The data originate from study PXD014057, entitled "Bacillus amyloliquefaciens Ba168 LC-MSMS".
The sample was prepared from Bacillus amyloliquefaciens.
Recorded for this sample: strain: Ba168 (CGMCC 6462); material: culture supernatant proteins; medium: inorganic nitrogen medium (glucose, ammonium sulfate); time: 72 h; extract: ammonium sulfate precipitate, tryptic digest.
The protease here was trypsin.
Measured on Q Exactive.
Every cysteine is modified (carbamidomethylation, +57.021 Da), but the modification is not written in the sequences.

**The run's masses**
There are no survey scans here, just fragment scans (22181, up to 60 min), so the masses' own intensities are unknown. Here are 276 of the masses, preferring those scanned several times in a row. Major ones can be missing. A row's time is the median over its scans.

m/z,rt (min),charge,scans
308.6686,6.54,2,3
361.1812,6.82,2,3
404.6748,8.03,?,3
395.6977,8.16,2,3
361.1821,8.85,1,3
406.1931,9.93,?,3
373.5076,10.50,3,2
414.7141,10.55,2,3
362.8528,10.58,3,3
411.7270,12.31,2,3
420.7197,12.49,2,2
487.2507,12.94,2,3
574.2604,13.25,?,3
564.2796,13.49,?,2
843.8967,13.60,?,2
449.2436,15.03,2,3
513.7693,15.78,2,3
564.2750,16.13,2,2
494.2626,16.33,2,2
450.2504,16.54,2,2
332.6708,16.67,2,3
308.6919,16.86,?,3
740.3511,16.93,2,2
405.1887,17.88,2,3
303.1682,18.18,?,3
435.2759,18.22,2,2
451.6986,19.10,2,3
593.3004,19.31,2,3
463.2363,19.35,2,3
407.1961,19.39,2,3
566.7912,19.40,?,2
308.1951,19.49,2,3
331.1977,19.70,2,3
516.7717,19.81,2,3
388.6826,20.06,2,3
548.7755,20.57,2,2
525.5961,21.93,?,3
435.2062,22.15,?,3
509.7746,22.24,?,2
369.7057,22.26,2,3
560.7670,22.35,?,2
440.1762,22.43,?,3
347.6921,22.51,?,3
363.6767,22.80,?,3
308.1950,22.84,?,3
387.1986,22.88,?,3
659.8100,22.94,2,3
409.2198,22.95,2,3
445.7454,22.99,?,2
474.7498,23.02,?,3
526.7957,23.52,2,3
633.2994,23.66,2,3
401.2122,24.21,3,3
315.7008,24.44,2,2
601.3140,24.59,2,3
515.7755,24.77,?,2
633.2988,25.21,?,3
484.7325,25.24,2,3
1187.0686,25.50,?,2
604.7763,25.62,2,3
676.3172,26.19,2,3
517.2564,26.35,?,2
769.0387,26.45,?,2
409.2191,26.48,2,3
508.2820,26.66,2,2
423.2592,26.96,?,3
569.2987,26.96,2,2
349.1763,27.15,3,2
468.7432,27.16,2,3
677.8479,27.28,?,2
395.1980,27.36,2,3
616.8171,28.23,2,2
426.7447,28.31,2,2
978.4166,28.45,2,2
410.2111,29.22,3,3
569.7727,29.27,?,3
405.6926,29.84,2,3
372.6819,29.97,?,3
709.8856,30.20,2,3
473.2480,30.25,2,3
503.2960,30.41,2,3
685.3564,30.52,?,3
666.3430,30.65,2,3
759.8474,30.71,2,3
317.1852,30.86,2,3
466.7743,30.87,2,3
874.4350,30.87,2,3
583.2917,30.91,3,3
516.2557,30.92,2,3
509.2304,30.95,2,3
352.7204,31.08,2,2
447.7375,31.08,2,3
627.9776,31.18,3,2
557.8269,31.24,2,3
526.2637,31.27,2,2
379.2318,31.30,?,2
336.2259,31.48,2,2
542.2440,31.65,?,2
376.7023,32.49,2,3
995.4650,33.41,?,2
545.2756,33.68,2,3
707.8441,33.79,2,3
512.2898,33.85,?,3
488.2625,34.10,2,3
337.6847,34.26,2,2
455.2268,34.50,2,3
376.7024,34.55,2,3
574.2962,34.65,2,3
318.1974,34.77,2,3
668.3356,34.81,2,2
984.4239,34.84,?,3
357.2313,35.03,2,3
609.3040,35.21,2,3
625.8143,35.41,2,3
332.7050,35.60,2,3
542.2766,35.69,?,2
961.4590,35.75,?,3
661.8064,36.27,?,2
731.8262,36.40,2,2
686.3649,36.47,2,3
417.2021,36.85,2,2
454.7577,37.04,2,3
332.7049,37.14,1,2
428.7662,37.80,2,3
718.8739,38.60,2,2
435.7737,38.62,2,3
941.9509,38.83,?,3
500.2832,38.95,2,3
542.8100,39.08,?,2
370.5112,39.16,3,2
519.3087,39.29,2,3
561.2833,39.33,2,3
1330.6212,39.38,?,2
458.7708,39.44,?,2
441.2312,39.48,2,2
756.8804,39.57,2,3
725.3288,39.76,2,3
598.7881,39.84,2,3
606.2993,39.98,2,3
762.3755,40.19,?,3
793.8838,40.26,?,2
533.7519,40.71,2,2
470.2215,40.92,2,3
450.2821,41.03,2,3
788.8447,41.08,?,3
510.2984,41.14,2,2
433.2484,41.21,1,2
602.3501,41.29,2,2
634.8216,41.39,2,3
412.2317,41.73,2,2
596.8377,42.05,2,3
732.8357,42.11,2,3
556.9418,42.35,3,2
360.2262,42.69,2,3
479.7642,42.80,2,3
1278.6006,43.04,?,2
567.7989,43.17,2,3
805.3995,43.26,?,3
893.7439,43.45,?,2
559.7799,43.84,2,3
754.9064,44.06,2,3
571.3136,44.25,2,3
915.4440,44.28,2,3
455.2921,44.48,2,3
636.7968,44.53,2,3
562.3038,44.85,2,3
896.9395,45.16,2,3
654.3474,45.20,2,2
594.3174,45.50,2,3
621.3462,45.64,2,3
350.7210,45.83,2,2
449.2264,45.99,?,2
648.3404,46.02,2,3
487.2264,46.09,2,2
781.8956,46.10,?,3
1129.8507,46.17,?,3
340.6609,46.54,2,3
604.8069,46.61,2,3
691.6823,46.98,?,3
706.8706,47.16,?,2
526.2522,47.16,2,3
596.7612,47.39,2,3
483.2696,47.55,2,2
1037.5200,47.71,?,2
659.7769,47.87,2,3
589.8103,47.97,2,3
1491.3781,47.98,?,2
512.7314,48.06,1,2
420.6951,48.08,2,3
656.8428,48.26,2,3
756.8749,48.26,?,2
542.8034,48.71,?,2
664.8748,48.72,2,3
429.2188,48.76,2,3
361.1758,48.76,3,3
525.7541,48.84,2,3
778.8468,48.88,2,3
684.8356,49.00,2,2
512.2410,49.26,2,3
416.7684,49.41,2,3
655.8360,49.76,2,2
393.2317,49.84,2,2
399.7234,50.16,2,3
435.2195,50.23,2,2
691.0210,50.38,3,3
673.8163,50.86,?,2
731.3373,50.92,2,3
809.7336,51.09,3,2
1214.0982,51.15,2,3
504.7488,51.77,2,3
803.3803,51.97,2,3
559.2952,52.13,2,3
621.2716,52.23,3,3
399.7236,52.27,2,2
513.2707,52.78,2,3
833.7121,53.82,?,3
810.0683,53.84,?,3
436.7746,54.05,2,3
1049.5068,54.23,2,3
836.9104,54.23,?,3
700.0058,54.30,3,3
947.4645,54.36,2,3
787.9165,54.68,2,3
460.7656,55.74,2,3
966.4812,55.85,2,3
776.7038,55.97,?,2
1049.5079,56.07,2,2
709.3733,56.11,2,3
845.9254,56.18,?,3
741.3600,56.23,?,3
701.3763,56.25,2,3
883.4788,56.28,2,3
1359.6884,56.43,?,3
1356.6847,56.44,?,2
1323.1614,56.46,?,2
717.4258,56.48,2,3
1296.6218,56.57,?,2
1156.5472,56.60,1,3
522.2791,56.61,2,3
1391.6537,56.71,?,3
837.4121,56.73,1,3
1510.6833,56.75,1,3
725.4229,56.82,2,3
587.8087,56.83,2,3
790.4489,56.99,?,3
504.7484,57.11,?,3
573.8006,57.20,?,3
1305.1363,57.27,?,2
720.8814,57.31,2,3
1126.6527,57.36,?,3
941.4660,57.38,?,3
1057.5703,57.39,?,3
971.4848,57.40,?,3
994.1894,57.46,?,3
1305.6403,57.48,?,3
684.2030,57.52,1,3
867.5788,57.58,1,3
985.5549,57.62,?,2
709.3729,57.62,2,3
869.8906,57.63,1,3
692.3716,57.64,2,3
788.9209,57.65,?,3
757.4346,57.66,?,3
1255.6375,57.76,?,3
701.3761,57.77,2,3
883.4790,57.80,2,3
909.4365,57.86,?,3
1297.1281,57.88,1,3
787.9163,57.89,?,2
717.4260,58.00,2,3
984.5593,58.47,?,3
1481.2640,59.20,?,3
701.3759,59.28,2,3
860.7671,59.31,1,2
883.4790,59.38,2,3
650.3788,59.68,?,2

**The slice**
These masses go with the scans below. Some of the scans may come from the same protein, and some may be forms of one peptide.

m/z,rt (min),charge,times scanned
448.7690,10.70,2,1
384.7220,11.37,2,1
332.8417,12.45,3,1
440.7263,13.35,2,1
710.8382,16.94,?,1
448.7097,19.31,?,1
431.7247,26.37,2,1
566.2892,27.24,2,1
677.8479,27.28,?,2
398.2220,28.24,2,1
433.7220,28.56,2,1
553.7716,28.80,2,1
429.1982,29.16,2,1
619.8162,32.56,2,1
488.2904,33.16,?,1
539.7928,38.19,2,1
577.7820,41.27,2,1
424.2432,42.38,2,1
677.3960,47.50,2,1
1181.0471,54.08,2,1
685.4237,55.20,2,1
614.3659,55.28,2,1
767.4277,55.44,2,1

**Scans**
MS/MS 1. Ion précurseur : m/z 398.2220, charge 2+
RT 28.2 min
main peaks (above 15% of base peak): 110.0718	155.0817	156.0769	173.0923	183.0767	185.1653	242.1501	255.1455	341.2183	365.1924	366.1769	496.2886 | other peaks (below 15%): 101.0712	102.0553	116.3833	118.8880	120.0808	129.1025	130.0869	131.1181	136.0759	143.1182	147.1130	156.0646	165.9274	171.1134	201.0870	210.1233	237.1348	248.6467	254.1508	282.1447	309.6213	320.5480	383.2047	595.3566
Candidate sequences: unknown

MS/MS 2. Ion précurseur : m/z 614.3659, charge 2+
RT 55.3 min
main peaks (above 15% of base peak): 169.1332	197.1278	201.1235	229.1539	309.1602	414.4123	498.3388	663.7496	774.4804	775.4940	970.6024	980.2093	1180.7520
Candidate sequences: {"WAPVIYPIIR": "fairly confident"}
Ions assigned: 774.48 is y6 | 970.60 is y8 | 498.34 is y4

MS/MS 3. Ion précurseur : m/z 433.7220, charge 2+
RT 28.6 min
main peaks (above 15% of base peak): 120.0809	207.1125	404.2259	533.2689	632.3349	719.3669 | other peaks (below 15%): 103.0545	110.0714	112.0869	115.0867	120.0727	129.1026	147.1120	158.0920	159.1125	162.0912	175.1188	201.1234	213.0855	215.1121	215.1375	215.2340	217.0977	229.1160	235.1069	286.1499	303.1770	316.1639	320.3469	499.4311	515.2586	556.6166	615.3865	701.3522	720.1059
Candidate sequences: {"FSVETAGR": "confident"}
Ions assigned: 120.08 is imm. F | 719.37 is y7 | 632.33 is y6 | 533.27 is y5 | 207.11 is a2 | 404.23 is y4 | 175.12 is y1 | 235.11 is b2 | 515.26 is y5-H2O | 701.35 is y7-H2O | 215.11 is y2-NH3 | 303.18 is y3 | 158.09 is y1-NH3 | 201.12 is internal-VE-CO | 112.09 is imm. R-NH3 | 286.15 is y3-NH3 | 217.10 is b2-H2O | 229.12 is internal-VE | 316.16 is b3-H2O

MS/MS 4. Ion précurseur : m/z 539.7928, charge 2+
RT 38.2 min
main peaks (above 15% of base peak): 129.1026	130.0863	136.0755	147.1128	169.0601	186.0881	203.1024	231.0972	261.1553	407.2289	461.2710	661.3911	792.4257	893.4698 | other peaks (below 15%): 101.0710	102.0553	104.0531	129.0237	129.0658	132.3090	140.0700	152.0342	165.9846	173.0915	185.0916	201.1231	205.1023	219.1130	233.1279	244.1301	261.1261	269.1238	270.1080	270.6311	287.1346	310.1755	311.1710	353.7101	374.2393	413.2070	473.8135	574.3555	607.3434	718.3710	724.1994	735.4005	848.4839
Candidate sequences: {"TEIQSIPYK": "confident"}
Ions assigned: 407.23 is y3 | 203.10 is a2 | 231.10 is b2 | 129.10 is y1-H2O | 147.11 is y1 | 136.08 is imm. Y | 130.09 is y1-NH3 | 310.18 is y2 | 607.34 is y5 | 848.48 is y7 | 718.37 is y6-NH3 | 101.07 is imm. Q | 735.40 is y6 | 102.06 is imm. E | 201.12 is internal-SI

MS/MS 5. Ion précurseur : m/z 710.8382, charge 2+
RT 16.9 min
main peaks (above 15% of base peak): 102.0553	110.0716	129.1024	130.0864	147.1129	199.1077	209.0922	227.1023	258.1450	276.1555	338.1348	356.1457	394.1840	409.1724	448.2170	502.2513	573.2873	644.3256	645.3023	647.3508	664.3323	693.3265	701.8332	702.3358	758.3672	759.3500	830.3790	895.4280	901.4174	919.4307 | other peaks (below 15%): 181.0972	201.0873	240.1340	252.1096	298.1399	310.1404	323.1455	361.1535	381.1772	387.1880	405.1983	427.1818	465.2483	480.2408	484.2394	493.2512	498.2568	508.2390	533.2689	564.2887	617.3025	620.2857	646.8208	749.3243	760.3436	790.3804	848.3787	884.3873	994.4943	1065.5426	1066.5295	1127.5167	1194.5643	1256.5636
Candidate sequences: {"EPEAVHNAAPEEK": "confident"}
Ions assigned: 502.25 is y4 | 901.42 is b9-H2O | 702.34 is prec-H2O 2+ M+1 | 338.13 is b3-H2O | 895.43 is y8 | 701.83 is prec-H2O 2+ | 830.38 is b8-H2O | 258.15 is y2-H2O | 276.16 is y2 | 147.11 is y1 | 129.10 is y1-H2O | 758.37 is y7 | 409.17 is b4-H2O | 102.06 is a1 | 110.07 is imm. H | 227.10 is b2 | 356.15 is b3 | 130.09 is y1-NH3 | 645.30 is b6-H2O | 394.18 is internal-HNAA | 209.09 is b2-H2O | 199.11 is a2 | 573.29 is y5 | 448.22 is y8 2+ | 644.33 is y6 | 919.43 is b9 | 994.49 is y9 | 240.13 is internal-AAP | 201.09 is internal-EA | 1127.52 is b11-H2O | 427.18 is b4 | 387.19 is y3-H2O | 252.11 is internal-HN | 508.24 is b5-H2O | 1256.56 is b12-H2O | 298.14 is internal-PEA | 1194.56 is y11 | 484.24 is y4-H2O | 533.27 is y10 2+ | 405.20 is y3 | 323.15 is internal-HNA

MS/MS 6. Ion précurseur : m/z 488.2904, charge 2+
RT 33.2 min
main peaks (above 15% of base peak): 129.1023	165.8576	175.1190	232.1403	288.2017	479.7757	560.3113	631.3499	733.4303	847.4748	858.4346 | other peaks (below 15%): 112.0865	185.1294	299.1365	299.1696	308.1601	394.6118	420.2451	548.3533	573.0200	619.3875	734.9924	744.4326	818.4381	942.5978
Candidate sequences: {"KNNAIFLR": "confident"}
Ions assigned: 847.47 is y7 | 175.12 is y1 | 733.43 is y6 | 288.20 is y2 | 479.78 is prec-NH3 2+ | 619.39 is y5 | 185.13 is internal-AI | 299.17 is internal-NAI | 548.35 is y4 | 112.09 is imm. R-NH3

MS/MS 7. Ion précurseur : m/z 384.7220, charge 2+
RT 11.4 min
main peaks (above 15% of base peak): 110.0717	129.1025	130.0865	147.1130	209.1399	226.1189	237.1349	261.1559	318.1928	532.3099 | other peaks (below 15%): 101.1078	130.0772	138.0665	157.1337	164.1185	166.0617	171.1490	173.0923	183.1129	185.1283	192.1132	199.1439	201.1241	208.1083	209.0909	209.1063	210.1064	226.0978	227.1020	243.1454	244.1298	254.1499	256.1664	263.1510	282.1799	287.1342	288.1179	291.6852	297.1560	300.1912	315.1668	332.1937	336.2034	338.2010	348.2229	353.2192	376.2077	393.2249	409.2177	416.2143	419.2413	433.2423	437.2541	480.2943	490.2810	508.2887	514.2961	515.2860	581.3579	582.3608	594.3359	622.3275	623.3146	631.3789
Candidate sequences: {"HVVTANK": "confident"}
Ions assigned: 110.07 is imm. H | 209.14 is a2 | 129.10 is y1-H2O | 237.13 is b2 | 147.11 is y1 | 532.31 is y5 | 130.09 is y1-NH3 | 318.19 is b3-H2O | 261.16 is y2 | 433.24 is y4 | 419.24 is b4-H2O | 336.20 is b3 | 631.38 is y6 | 508.29 is b5 | 332.19 is y3 | 244.13 is y2-NH3 | 490.28 is b5-H2O | 437.25 is b4 | 201.12 is internal-VT | 199.14 is internal-VV | 515.29 is y5-NH3 | 622.33 is b6 | 282.18 is internal-VVT-H2O | 416.21 is y4-NH3 | 173.09 is internal-TA | 171.15 is internal-VV-CO | 300.19 is internal-VVT | 315.17 is y3-NH3 | 183.11 is internal-VT-H2O | 101.11 is imm. K | 480.29 is a5 | 514.30 is y5-H2O | 243.15 is y2-H2O | 287.13 is internal-TAN | 376.21 is prec-NH3 2+ | 594.34 is a6

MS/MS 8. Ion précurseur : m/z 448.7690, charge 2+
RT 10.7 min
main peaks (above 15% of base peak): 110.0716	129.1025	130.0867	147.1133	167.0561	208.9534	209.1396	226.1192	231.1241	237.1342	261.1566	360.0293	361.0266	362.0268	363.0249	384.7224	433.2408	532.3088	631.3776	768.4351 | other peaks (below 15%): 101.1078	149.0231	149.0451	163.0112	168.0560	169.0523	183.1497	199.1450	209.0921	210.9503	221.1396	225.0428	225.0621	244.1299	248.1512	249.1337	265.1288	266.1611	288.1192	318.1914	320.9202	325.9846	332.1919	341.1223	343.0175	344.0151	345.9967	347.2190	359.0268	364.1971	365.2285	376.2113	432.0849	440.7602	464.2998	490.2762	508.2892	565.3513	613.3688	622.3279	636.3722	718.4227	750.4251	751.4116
Against scan 7, this peptide measures about 128.09 Da heavier. Recurring here: that scan's y1, y2, y3, y4, y5 and y6. Moved by the same mass: scan 7's b2 to 365.23 (b3 here), b3 to 464.30 (b4 here), b4 to 565.35 (b5 here), b6 to 750.43 (b7 here).
Candidate sequences: {"KHVVTANK": "confident"}
Ions assigned: 129.10 is y1-H2O | 384.72 is y7 2+ | 110.07 is imm. H | 631.38 is y6 | 532.31 is y5 | 768.44 is y7 | 433.24 is y4 | 147.11 is y1 | 261.16 is y2 | 130.09 is y1-NH3 | 266.16 is b2 | 365.23 is b3 | 249.13 is b2-NH3 | 244.13 is y2-NH3 | 332.19 is y3 | 101.11 is a1 | 751.41 is y7-NH3 | 347.22 is b3-H2O | 376.21 is y7-NH3 2+ | 750.43 is b7 | 464.30 is b4 | 248.15 is b2-H2O | 565.35 is b5 | 613.37 is y6-H2O

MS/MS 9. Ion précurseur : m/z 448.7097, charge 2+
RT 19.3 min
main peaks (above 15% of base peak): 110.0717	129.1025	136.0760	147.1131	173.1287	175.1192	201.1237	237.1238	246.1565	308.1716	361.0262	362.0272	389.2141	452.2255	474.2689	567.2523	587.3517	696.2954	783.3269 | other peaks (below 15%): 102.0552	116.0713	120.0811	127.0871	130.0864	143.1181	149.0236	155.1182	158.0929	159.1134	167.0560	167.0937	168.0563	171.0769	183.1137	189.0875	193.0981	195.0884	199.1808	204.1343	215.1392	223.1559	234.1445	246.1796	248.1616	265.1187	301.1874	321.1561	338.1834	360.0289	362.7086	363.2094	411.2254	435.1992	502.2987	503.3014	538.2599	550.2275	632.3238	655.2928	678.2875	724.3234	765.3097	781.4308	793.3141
Candidate sequences: {"LSEDNYR": "confident"}
Ions assigned: 783.33 is y6 | 696.30 is y5 | 136.08 is imm. Y | 175.12 is y1 | 173.13 is a2 | 452.23 is y3 | 567.25 is y4 | 201.12 is b2 | 765.31 is y6-H2O | 102.06 is imm. E | 338.18 is y2 | 158.09 is y1-NH3 | 183.11 is b2-H2O | 678.29 is y5-H2O | 435.20 is y3-NH3 | 550.23 is y4-NH3 | 321.16 is y2-NH3

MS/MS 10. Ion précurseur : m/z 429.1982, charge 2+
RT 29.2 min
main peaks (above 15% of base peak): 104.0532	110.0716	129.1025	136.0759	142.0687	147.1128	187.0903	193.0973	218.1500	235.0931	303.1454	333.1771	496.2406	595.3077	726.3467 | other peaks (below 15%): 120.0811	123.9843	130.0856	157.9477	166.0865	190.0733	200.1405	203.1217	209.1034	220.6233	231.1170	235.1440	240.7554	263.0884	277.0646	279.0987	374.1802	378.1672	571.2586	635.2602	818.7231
Candidate sequences: not identified

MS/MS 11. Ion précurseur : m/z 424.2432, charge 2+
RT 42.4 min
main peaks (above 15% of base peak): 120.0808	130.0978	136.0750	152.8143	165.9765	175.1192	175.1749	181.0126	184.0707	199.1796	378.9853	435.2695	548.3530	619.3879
Against scan 6, this peptide measures about 128.09 Da lighter. Recurring here: that scan's y1, y4 and y5.
Candidate sequences: {"NNAIFLR": "confident"}
Ions assigned: 120.08 is imm. F | 548.35 is y4 | 435.27 is y3 | 175.12 is y1 | 619.39 is y5

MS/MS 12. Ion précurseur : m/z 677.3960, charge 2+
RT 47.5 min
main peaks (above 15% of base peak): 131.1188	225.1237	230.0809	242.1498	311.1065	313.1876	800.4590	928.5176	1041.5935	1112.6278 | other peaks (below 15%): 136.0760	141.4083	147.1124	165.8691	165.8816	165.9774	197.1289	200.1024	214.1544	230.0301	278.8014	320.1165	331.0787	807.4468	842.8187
Candidate sequences: {"IQAIGAGALNQAVK": "fairly confident"}
Ions assigned: 313.19 is b3 | 242.15 is b2 | 928.52 is y10 | 1112.63 is y12 | 1041.59 is y11 | 800.46 is y8 | 225.12 is b2-NH3 | 147.11 is y1 | 200.10 is internal-QA | 214.15 is a2

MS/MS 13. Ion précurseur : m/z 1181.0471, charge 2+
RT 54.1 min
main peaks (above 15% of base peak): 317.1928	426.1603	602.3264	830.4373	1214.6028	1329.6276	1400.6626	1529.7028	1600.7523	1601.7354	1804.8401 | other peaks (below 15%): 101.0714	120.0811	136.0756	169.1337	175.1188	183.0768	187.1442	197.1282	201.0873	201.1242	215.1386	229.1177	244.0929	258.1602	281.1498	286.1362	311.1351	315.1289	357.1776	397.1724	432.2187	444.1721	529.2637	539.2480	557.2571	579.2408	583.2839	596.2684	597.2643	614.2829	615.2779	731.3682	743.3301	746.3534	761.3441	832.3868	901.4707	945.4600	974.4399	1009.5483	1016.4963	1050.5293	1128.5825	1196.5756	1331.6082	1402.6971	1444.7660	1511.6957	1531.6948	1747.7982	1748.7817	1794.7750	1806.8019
Candidate sequences: {"EAQDLGFAEADPTADVEGLDAAR": "confident"}
Ions assigned: 1214.60 is y12 | 1400.66 is y14 | 1600.75 is y16 | 1329.63 is y13 | 1804.84 is y18 | 426.16 is b4-H2O | 1529.70 is y15 | 317.19 is y3 | 830.44 is y8 | 602.33 is y6 | 596.27 is b6-H2O | 444.17 is b4 | 244.09 is internal-QD | 311.14 is b3-H2O | 731.37 is y7 | 175.12 is y1 | 945.46 is y9 | 832.39 is b8 | 101.07 is imm. Q | 432.22 is y4 | 120.08 is imm. F | 761.34 is b7 | 539.25 is b5-H2O | 1747.80 is y17 | 315.13 is internal-AQD | 529.26 is a5 | 1016.50 is y10 | 614.28 is b6 | 743.33 is b7-H2O | 201.12 is internal-DL-CO | 357.18 is internal-QDL | 557.26 is b5 | 183.08 is b2-H2O | 229.12 is internal-DL | 1196.58 is y12-H2O | 1511.70 is y15-H2O | 201.09 is b2

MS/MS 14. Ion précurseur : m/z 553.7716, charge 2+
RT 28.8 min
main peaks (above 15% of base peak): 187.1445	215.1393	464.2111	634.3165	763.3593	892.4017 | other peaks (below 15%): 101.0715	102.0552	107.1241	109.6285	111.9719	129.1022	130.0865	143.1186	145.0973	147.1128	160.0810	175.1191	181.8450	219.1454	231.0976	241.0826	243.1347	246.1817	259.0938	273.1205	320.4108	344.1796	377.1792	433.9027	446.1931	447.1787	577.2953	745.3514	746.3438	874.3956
Candidate sequences: {"TLEEGLSSDR": "confident"}
Ions assigned: 187.14 is a2 | 892.40 is y8 | 763.36 is y7 | 634.32 is y6 | 215.14 is b2 | 464.21 is y4 | 175.12 is y1 | 874.40 is y8-H2O | 102.06 is imm. E | 577.30 is y5 | 745.35 is y7-H2O | 273.12 is y2-NH3 | 377.18 is y3 | 344.18 is b3 | 231.10 is internal-EE-CO | 241.08 is internal-EE-H2O | 243.13 is internal-LE | 259.09 is internal-EE

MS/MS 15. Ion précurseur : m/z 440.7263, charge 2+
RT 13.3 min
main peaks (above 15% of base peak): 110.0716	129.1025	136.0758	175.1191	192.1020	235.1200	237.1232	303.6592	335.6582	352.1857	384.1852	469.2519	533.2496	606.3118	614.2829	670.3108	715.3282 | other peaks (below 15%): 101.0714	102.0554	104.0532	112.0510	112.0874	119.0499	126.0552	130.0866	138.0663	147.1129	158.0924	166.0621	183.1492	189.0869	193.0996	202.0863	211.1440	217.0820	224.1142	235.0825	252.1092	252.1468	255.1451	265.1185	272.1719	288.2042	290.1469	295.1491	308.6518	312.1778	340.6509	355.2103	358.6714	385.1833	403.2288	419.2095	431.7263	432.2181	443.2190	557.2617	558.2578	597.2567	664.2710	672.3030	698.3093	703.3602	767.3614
Candidate sequences: {"LPHNM[Oxidation]PR": "confident"}
Ions assigned: 110.07 is imm. H | 335.66 is y5 2+ | 303.66 is y5-CH4SO 2+ | 384.19 is y6 2+ | 533.25 is y4 | 606.31 is y5-CH4SO | 469.25 is y4-CH4SO | 175.12 is y1 | 670.31 is y5 | 352.19 is y6-CH4SO 2+ | 703.36 is y6-CH4SO | 183.15 is a2 | 211.14 is b2 | 272.17 is y2 | 767.36 is y6 | 355.21 is y3-CH4SO | 158.09 is y1-NH3 | 112.09 is imm. R-NH3 | 419.21 is y3 | 255.15 is y2-NH3 | 104.05 is imm. M | 431.73 is prec-H2O 2+ | 432.22 is prec-NH3 2+

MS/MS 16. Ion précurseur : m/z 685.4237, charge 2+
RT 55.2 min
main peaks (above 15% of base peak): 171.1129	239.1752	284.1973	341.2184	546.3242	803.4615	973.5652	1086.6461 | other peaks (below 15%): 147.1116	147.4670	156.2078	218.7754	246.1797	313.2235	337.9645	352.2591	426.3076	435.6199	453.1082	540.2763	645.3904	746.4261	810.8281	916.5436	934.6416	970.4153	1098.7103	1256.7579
Candidate sequences: {"IGLLGLGTVGSGVVK": "confident"}
Ions assigned: 973.57 is y11 | 803.46 is y9 | 284.20 is b3 | 171.11 is b2 | 546.32 is y6 | 341.22 is internal-GLLG | 1086.65 is y12 | 746.43 is y8 | 916.54 is y10 | 246.18 is y2 | 147.11 is y1 | 645.39 is y7 | 1256.76 is y14

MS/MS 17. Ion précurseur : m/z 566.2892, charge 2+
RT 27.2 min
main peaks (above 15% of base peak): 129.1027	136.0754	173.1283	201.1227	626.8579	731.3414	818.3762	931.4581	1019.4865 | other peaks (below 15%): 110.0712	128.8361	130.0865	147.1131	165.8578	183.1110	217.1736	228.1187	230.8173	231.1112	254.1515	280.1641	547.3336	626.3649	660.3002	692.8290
Candidate sequences: {"LSLSANDQQR": "fairly confident"}
Ions assigned: 818.38 is y7 | 731.34 is y6 | 201.12 is b2 | 173.13 is a2 | 931.46 is y8 | 660.30 is y5 | 183.11 is b2-H2O

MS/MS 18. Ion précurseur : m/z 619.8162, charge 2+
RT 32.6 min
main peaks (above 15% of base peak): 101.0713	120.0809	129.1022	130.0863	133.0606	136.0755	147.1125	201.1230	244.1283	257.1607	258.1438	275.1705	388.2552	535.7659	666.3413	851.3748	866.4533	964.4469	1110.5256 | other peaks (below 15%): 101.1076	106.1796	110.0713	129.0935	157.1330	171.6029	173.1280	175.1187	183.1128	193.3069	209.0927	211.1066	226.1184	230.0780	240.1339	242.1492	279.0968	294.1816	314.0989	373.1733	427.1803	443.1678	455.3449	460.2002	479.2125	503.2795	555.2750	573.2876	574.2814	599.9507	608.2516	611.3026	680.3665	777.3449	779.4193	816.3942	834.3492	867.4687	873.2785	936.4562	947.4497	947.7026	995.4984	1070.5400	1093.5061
Candidate sequences: {"KDESIYDIQK": "confident"}
Ions assigned: 129.10 is y1-H2O | 147.11 is y1 | 851.37 is b7 | 130.09 is y1-NH3 | 1110.53 is y9 | 258.14 is y2-NH3 | 201.12 is internal-SI | 666.34 is y5 | 101.07 is imm. Q | 257.16 is y2-H2O | 136.08 is imm. Y | 388.26 is y3 | 275.17 is y2 | 244.13 is b2 | 866.45 is y7 | 964.45 is b8 | 173.13 is internal-SI-CO | 995.50 is y8 | 101.11 is a1 | 226.12 is b2-H2O | 1093.51 is y9-NH3 | 834.35 is b7-NH3 | 503.28 is y4 | 183.11 is internal-SI-H2O | 611.30 is prec-NH3 2+ | 779.42 is y6 | 479.21 is internal-SIYD | 279.10 is internal-YD | 373.17 is b3 | 936.46 is a8 | 573.29 is b5 | 555.28 is b5-H2O | 460.20 is b4 | 443.17 is b4-NH3 | 242.15 is internal-IQ

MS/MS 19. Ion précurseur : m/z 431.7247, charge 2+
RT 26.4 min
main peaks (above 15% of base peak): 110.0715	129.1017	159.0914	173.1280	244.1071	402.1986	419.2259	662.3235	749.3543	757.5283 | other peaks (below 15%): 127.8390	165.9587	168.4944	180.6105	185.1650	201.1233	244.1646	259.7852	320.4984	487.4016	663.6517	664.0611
Candidate sequences: {"ISFAGDPR": "fairly confident"}
Ions assigned: 749.35 is y7 | 173.13 is a2 | 662.32 is y6 | 419.23 is b4 | 201.12 is b2

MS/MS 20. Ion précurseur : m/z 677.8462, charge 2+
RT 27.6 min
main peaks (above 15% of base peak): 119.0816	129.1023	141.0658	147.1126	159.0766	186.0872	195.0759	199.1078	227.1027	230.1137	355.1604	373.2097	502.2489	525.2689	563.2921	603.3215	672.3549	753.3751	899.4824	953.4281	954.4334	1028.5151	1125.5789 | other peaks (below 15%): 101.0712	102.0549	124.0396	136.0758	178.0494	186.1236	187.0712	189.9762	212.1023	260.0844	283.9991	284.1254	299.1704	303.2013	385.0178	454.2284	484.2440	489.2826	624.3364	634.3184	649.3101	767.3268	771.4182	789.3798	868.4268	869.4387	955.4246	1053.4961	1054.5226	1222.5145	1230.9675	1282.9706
Candidate sequences: {"TQPEGAVAVEPEK": "confident"}
Ions assigned: 1125.58 is y11 | 230.11 is b2 | 563.29 is y11 2+ | 899.48 is y9 | 373.21 is y3 | 147.11 is y1 | 129.10 is y1-H2O | 355.16 is internal-QPE | 672.35 is y6 | 1028.52 is y10 | 525.27 is internal-PEGAVA | 502.25 is y4 | 771.42 is y7 | 101.07 is imm. Q | 454.23 is internal-PEGAV | 102.05 is imm. E | 299.17 is a3 | 212.10 is b2-H2O | 484.24 is y4-H2O | 284.13 is internal-PEG

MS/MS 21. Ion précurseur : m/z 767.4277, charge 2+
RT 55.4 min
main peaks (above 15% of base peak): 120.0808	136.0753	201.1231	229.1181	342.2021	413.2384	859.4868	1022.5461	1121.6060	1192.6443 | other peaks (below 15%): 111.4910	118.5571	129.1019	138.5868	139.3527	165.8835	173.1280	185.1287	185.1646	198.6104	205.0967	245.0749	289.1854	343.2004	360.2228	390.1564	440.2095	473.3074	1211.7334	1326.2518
Candidate sequences: {"DLIAVYGSELLAAAK": "confident"}
Ions assigned: 229.12 is b2 | 342.20 is b3 | 1022.55 is y10 | 201.12 is a2 | 859.49 is y9 | 413.24 is b4 | 1121.61 is y11 | 136.08 is imm. Y | 1192.64 is y12 | 185.13 is internal-IA | 129.10 is y1-H2O | 473.31 is y5 | 360.22 is y4 | 289.19 is y3 | 343.20 is y4-NH3

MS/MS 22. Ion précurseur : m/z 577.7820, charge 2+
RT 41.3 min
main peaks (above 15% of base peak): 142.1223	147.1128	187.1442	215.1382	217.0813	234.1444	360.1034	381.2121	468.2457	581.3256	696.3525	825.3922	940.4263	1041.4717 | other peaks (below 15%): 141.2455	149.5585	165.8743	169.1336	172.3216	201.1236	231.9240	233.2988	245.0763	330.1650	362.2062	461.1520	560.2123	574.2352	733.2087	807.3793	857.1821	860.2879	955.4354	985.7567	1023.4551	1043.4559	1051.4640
Candidate sequences: {"ITDEDISFSK": "confident"}
Ions assigned: 940.43 is y8 | 1041.47 is y9 | 187.14 is a2 | 468.25 is y4 | 215.14 is b2 | 381.21 is y3 | 696.35 is y6 | 581.33 is y5 | 825.39 is y7 | 217.08 is internal-TD | 360.10 is internal-DED | 234.14 is y2 | 147.11 is y1 | 245.08 is internal-DE | 461.15 is internal-TDED | 1023.46 is y9-H2O | 574.24 is b5 | 807.38 is y7-H2O | 201.12 is internal-IS | 330.17 is b3

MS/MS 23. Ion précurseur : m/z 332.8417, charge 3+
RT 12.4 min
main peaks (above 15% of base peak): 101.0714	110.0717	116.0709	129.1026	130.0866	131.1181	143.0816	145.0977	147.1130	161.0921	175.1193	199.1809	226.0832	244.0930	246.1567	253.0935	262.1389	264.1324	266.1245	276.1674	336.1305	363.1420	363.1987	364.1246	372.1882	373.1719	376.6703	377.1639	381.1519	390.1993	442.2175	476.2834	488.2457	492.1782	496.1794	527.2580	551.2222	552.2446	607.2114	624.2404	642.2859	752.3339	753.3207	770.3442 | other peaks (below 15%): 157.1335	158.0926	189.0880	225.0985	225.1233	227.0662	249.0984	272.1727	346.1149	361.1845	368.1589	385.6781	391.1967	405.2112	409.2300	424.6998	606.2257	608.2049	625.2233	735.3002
Candidate sequences: {"IIQDHQDK": "confident"}
Ions assigned: 110.07 is imm. H | 129.10 is y1-H2O | 377.16 is y6-NH3 2+ | 642.29 is y5 | 527.26 is y4 | 199.18 is a2 | 381.15 is internal-QDH | 147.11 is y1 | 130.09 is y1-NH3 | 376.67 is y6-H2O 2+ | 753.32 is y6-NH3 | 770.34 is y6 | 373.17 is y3-NH3 | 253.09 is internal-DH | 390.20 is y3 | 372.19 is y3-H2O | 262.14 is y2 | 752.33 is y6-H2O | 101.07 is imm. Q | 266.12 is internal-HQ | 442.22 is y7 2+ | 496.18 is internal-DHQD | 244.09 is internal-QD | 264.13 is y4 2+ | 385.68 is y6 2+ | 225.10 is internal-DH-CO

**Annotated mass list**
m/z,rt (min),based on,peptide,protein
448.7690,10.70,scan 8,KHVVTANK,Homoserine dehydrogenase (A0AAP7TBX2)
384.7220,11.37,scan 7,HVVTANK,Homoserine dehydrogenase (A0AAP7TBX2)
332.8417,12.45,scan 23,IIQDHQDK,Homoserine dehydrogenase (A0AAP7TBX2)
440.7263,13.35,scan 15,LPHNM[Oxidation]PR,CotO family spore coat protein (A0AAP4DID0)
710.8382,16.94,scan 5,EPEAVHNAAPEEK,CotO family spore coat protein (A0AAP4DID0)
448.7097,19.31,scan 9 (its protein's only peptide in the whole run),LSEDNYR,Alpha/beta hydrolase (A0AAP7N4L4) (rests on one peptide)
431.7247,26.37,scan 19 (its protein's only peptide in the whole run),ISFAGDPR,YqcI/YcgG family protein (A0AAP7N4Z2) (rests on one peptide)
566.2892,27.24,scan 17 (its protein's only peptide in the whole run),LSLSANDQQR,YtzC family protein (A0AAP7TAD6) (rests on one peptide)
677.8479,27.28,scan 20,TQPEGAVAVEPEK,CotO family spore coat protein (A0AAP4DID0)
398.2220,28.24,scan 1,unknown,-
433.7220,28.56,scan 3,FSVETAGR,PH domain-containing protein (A0AAP3YEK9)
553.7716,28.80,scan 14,TLEEGLSSDR,Homoserine dehydrogenase (A0AAP7TBX2)
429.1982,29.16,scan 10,unknown,-
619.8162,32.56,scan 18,KDESIYDIQK,PH domain-containing protein (A0AAP3YEK9)
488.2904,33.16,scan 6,KNNAIFLR,CotO family spore coat protein (A0AAP4DID0)
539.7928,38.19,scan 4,TEIQSIPYK,PH domain-containing protein (A0AAP3YEK9)
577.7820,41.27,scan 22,ITDEDISFSK,Homoserine dehydrogenase (A0AAP7TBX2)
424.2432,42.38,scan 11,NNAIFLR,CotO family spore coat protein (A0AAP4DID0)
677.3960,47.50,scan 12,IQAIGAGALNQAVK,spoVS
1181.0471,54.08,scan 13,EAQDLGFAEADPTADVEGLDAAR,Homoserine dehydrogenase (A0AAP7TBX2)
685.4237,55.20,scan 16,IGLLGLGTVGSGVVK,Homoserine dehydrogenase (A0AAP7TBX2)
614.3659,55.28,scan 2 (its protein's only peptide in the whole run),WAPVIYPIIR,Uncharacterized protein (A0AAP4DHT3) (rests on one peptide)
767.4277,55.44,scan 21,DLIAVYGSELLAAAK,Homoserine dehydrogenase (A0AAP7TBX2)

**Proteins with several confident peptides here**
- Scans 3, 4 and 18: 3 peptides of PH domain-containing protein (PV946_10210, A0AAP3YEK9). These scans cover residues 64-72, 77-84 and 109-118 of its 125 residues.
- Scans 5, 6, 11, 15 and 20: 5 peptides of CotO family spore coat protein (PV946_10690, A0AAP4DID0). These scans cover residues 57-69, 109-121, 146-152 and 172-179 of its 202 residues.
- Scans 7, 8, 13, 14, 16, 21, 22 and 23: 8 peptides of Homoserine dehydrogenase (BKP66_09725, A0AAP7TBX2). These scans cover residues 6-28, 98-120, 141-150, 182-204 and 231-240 of its 433 residues.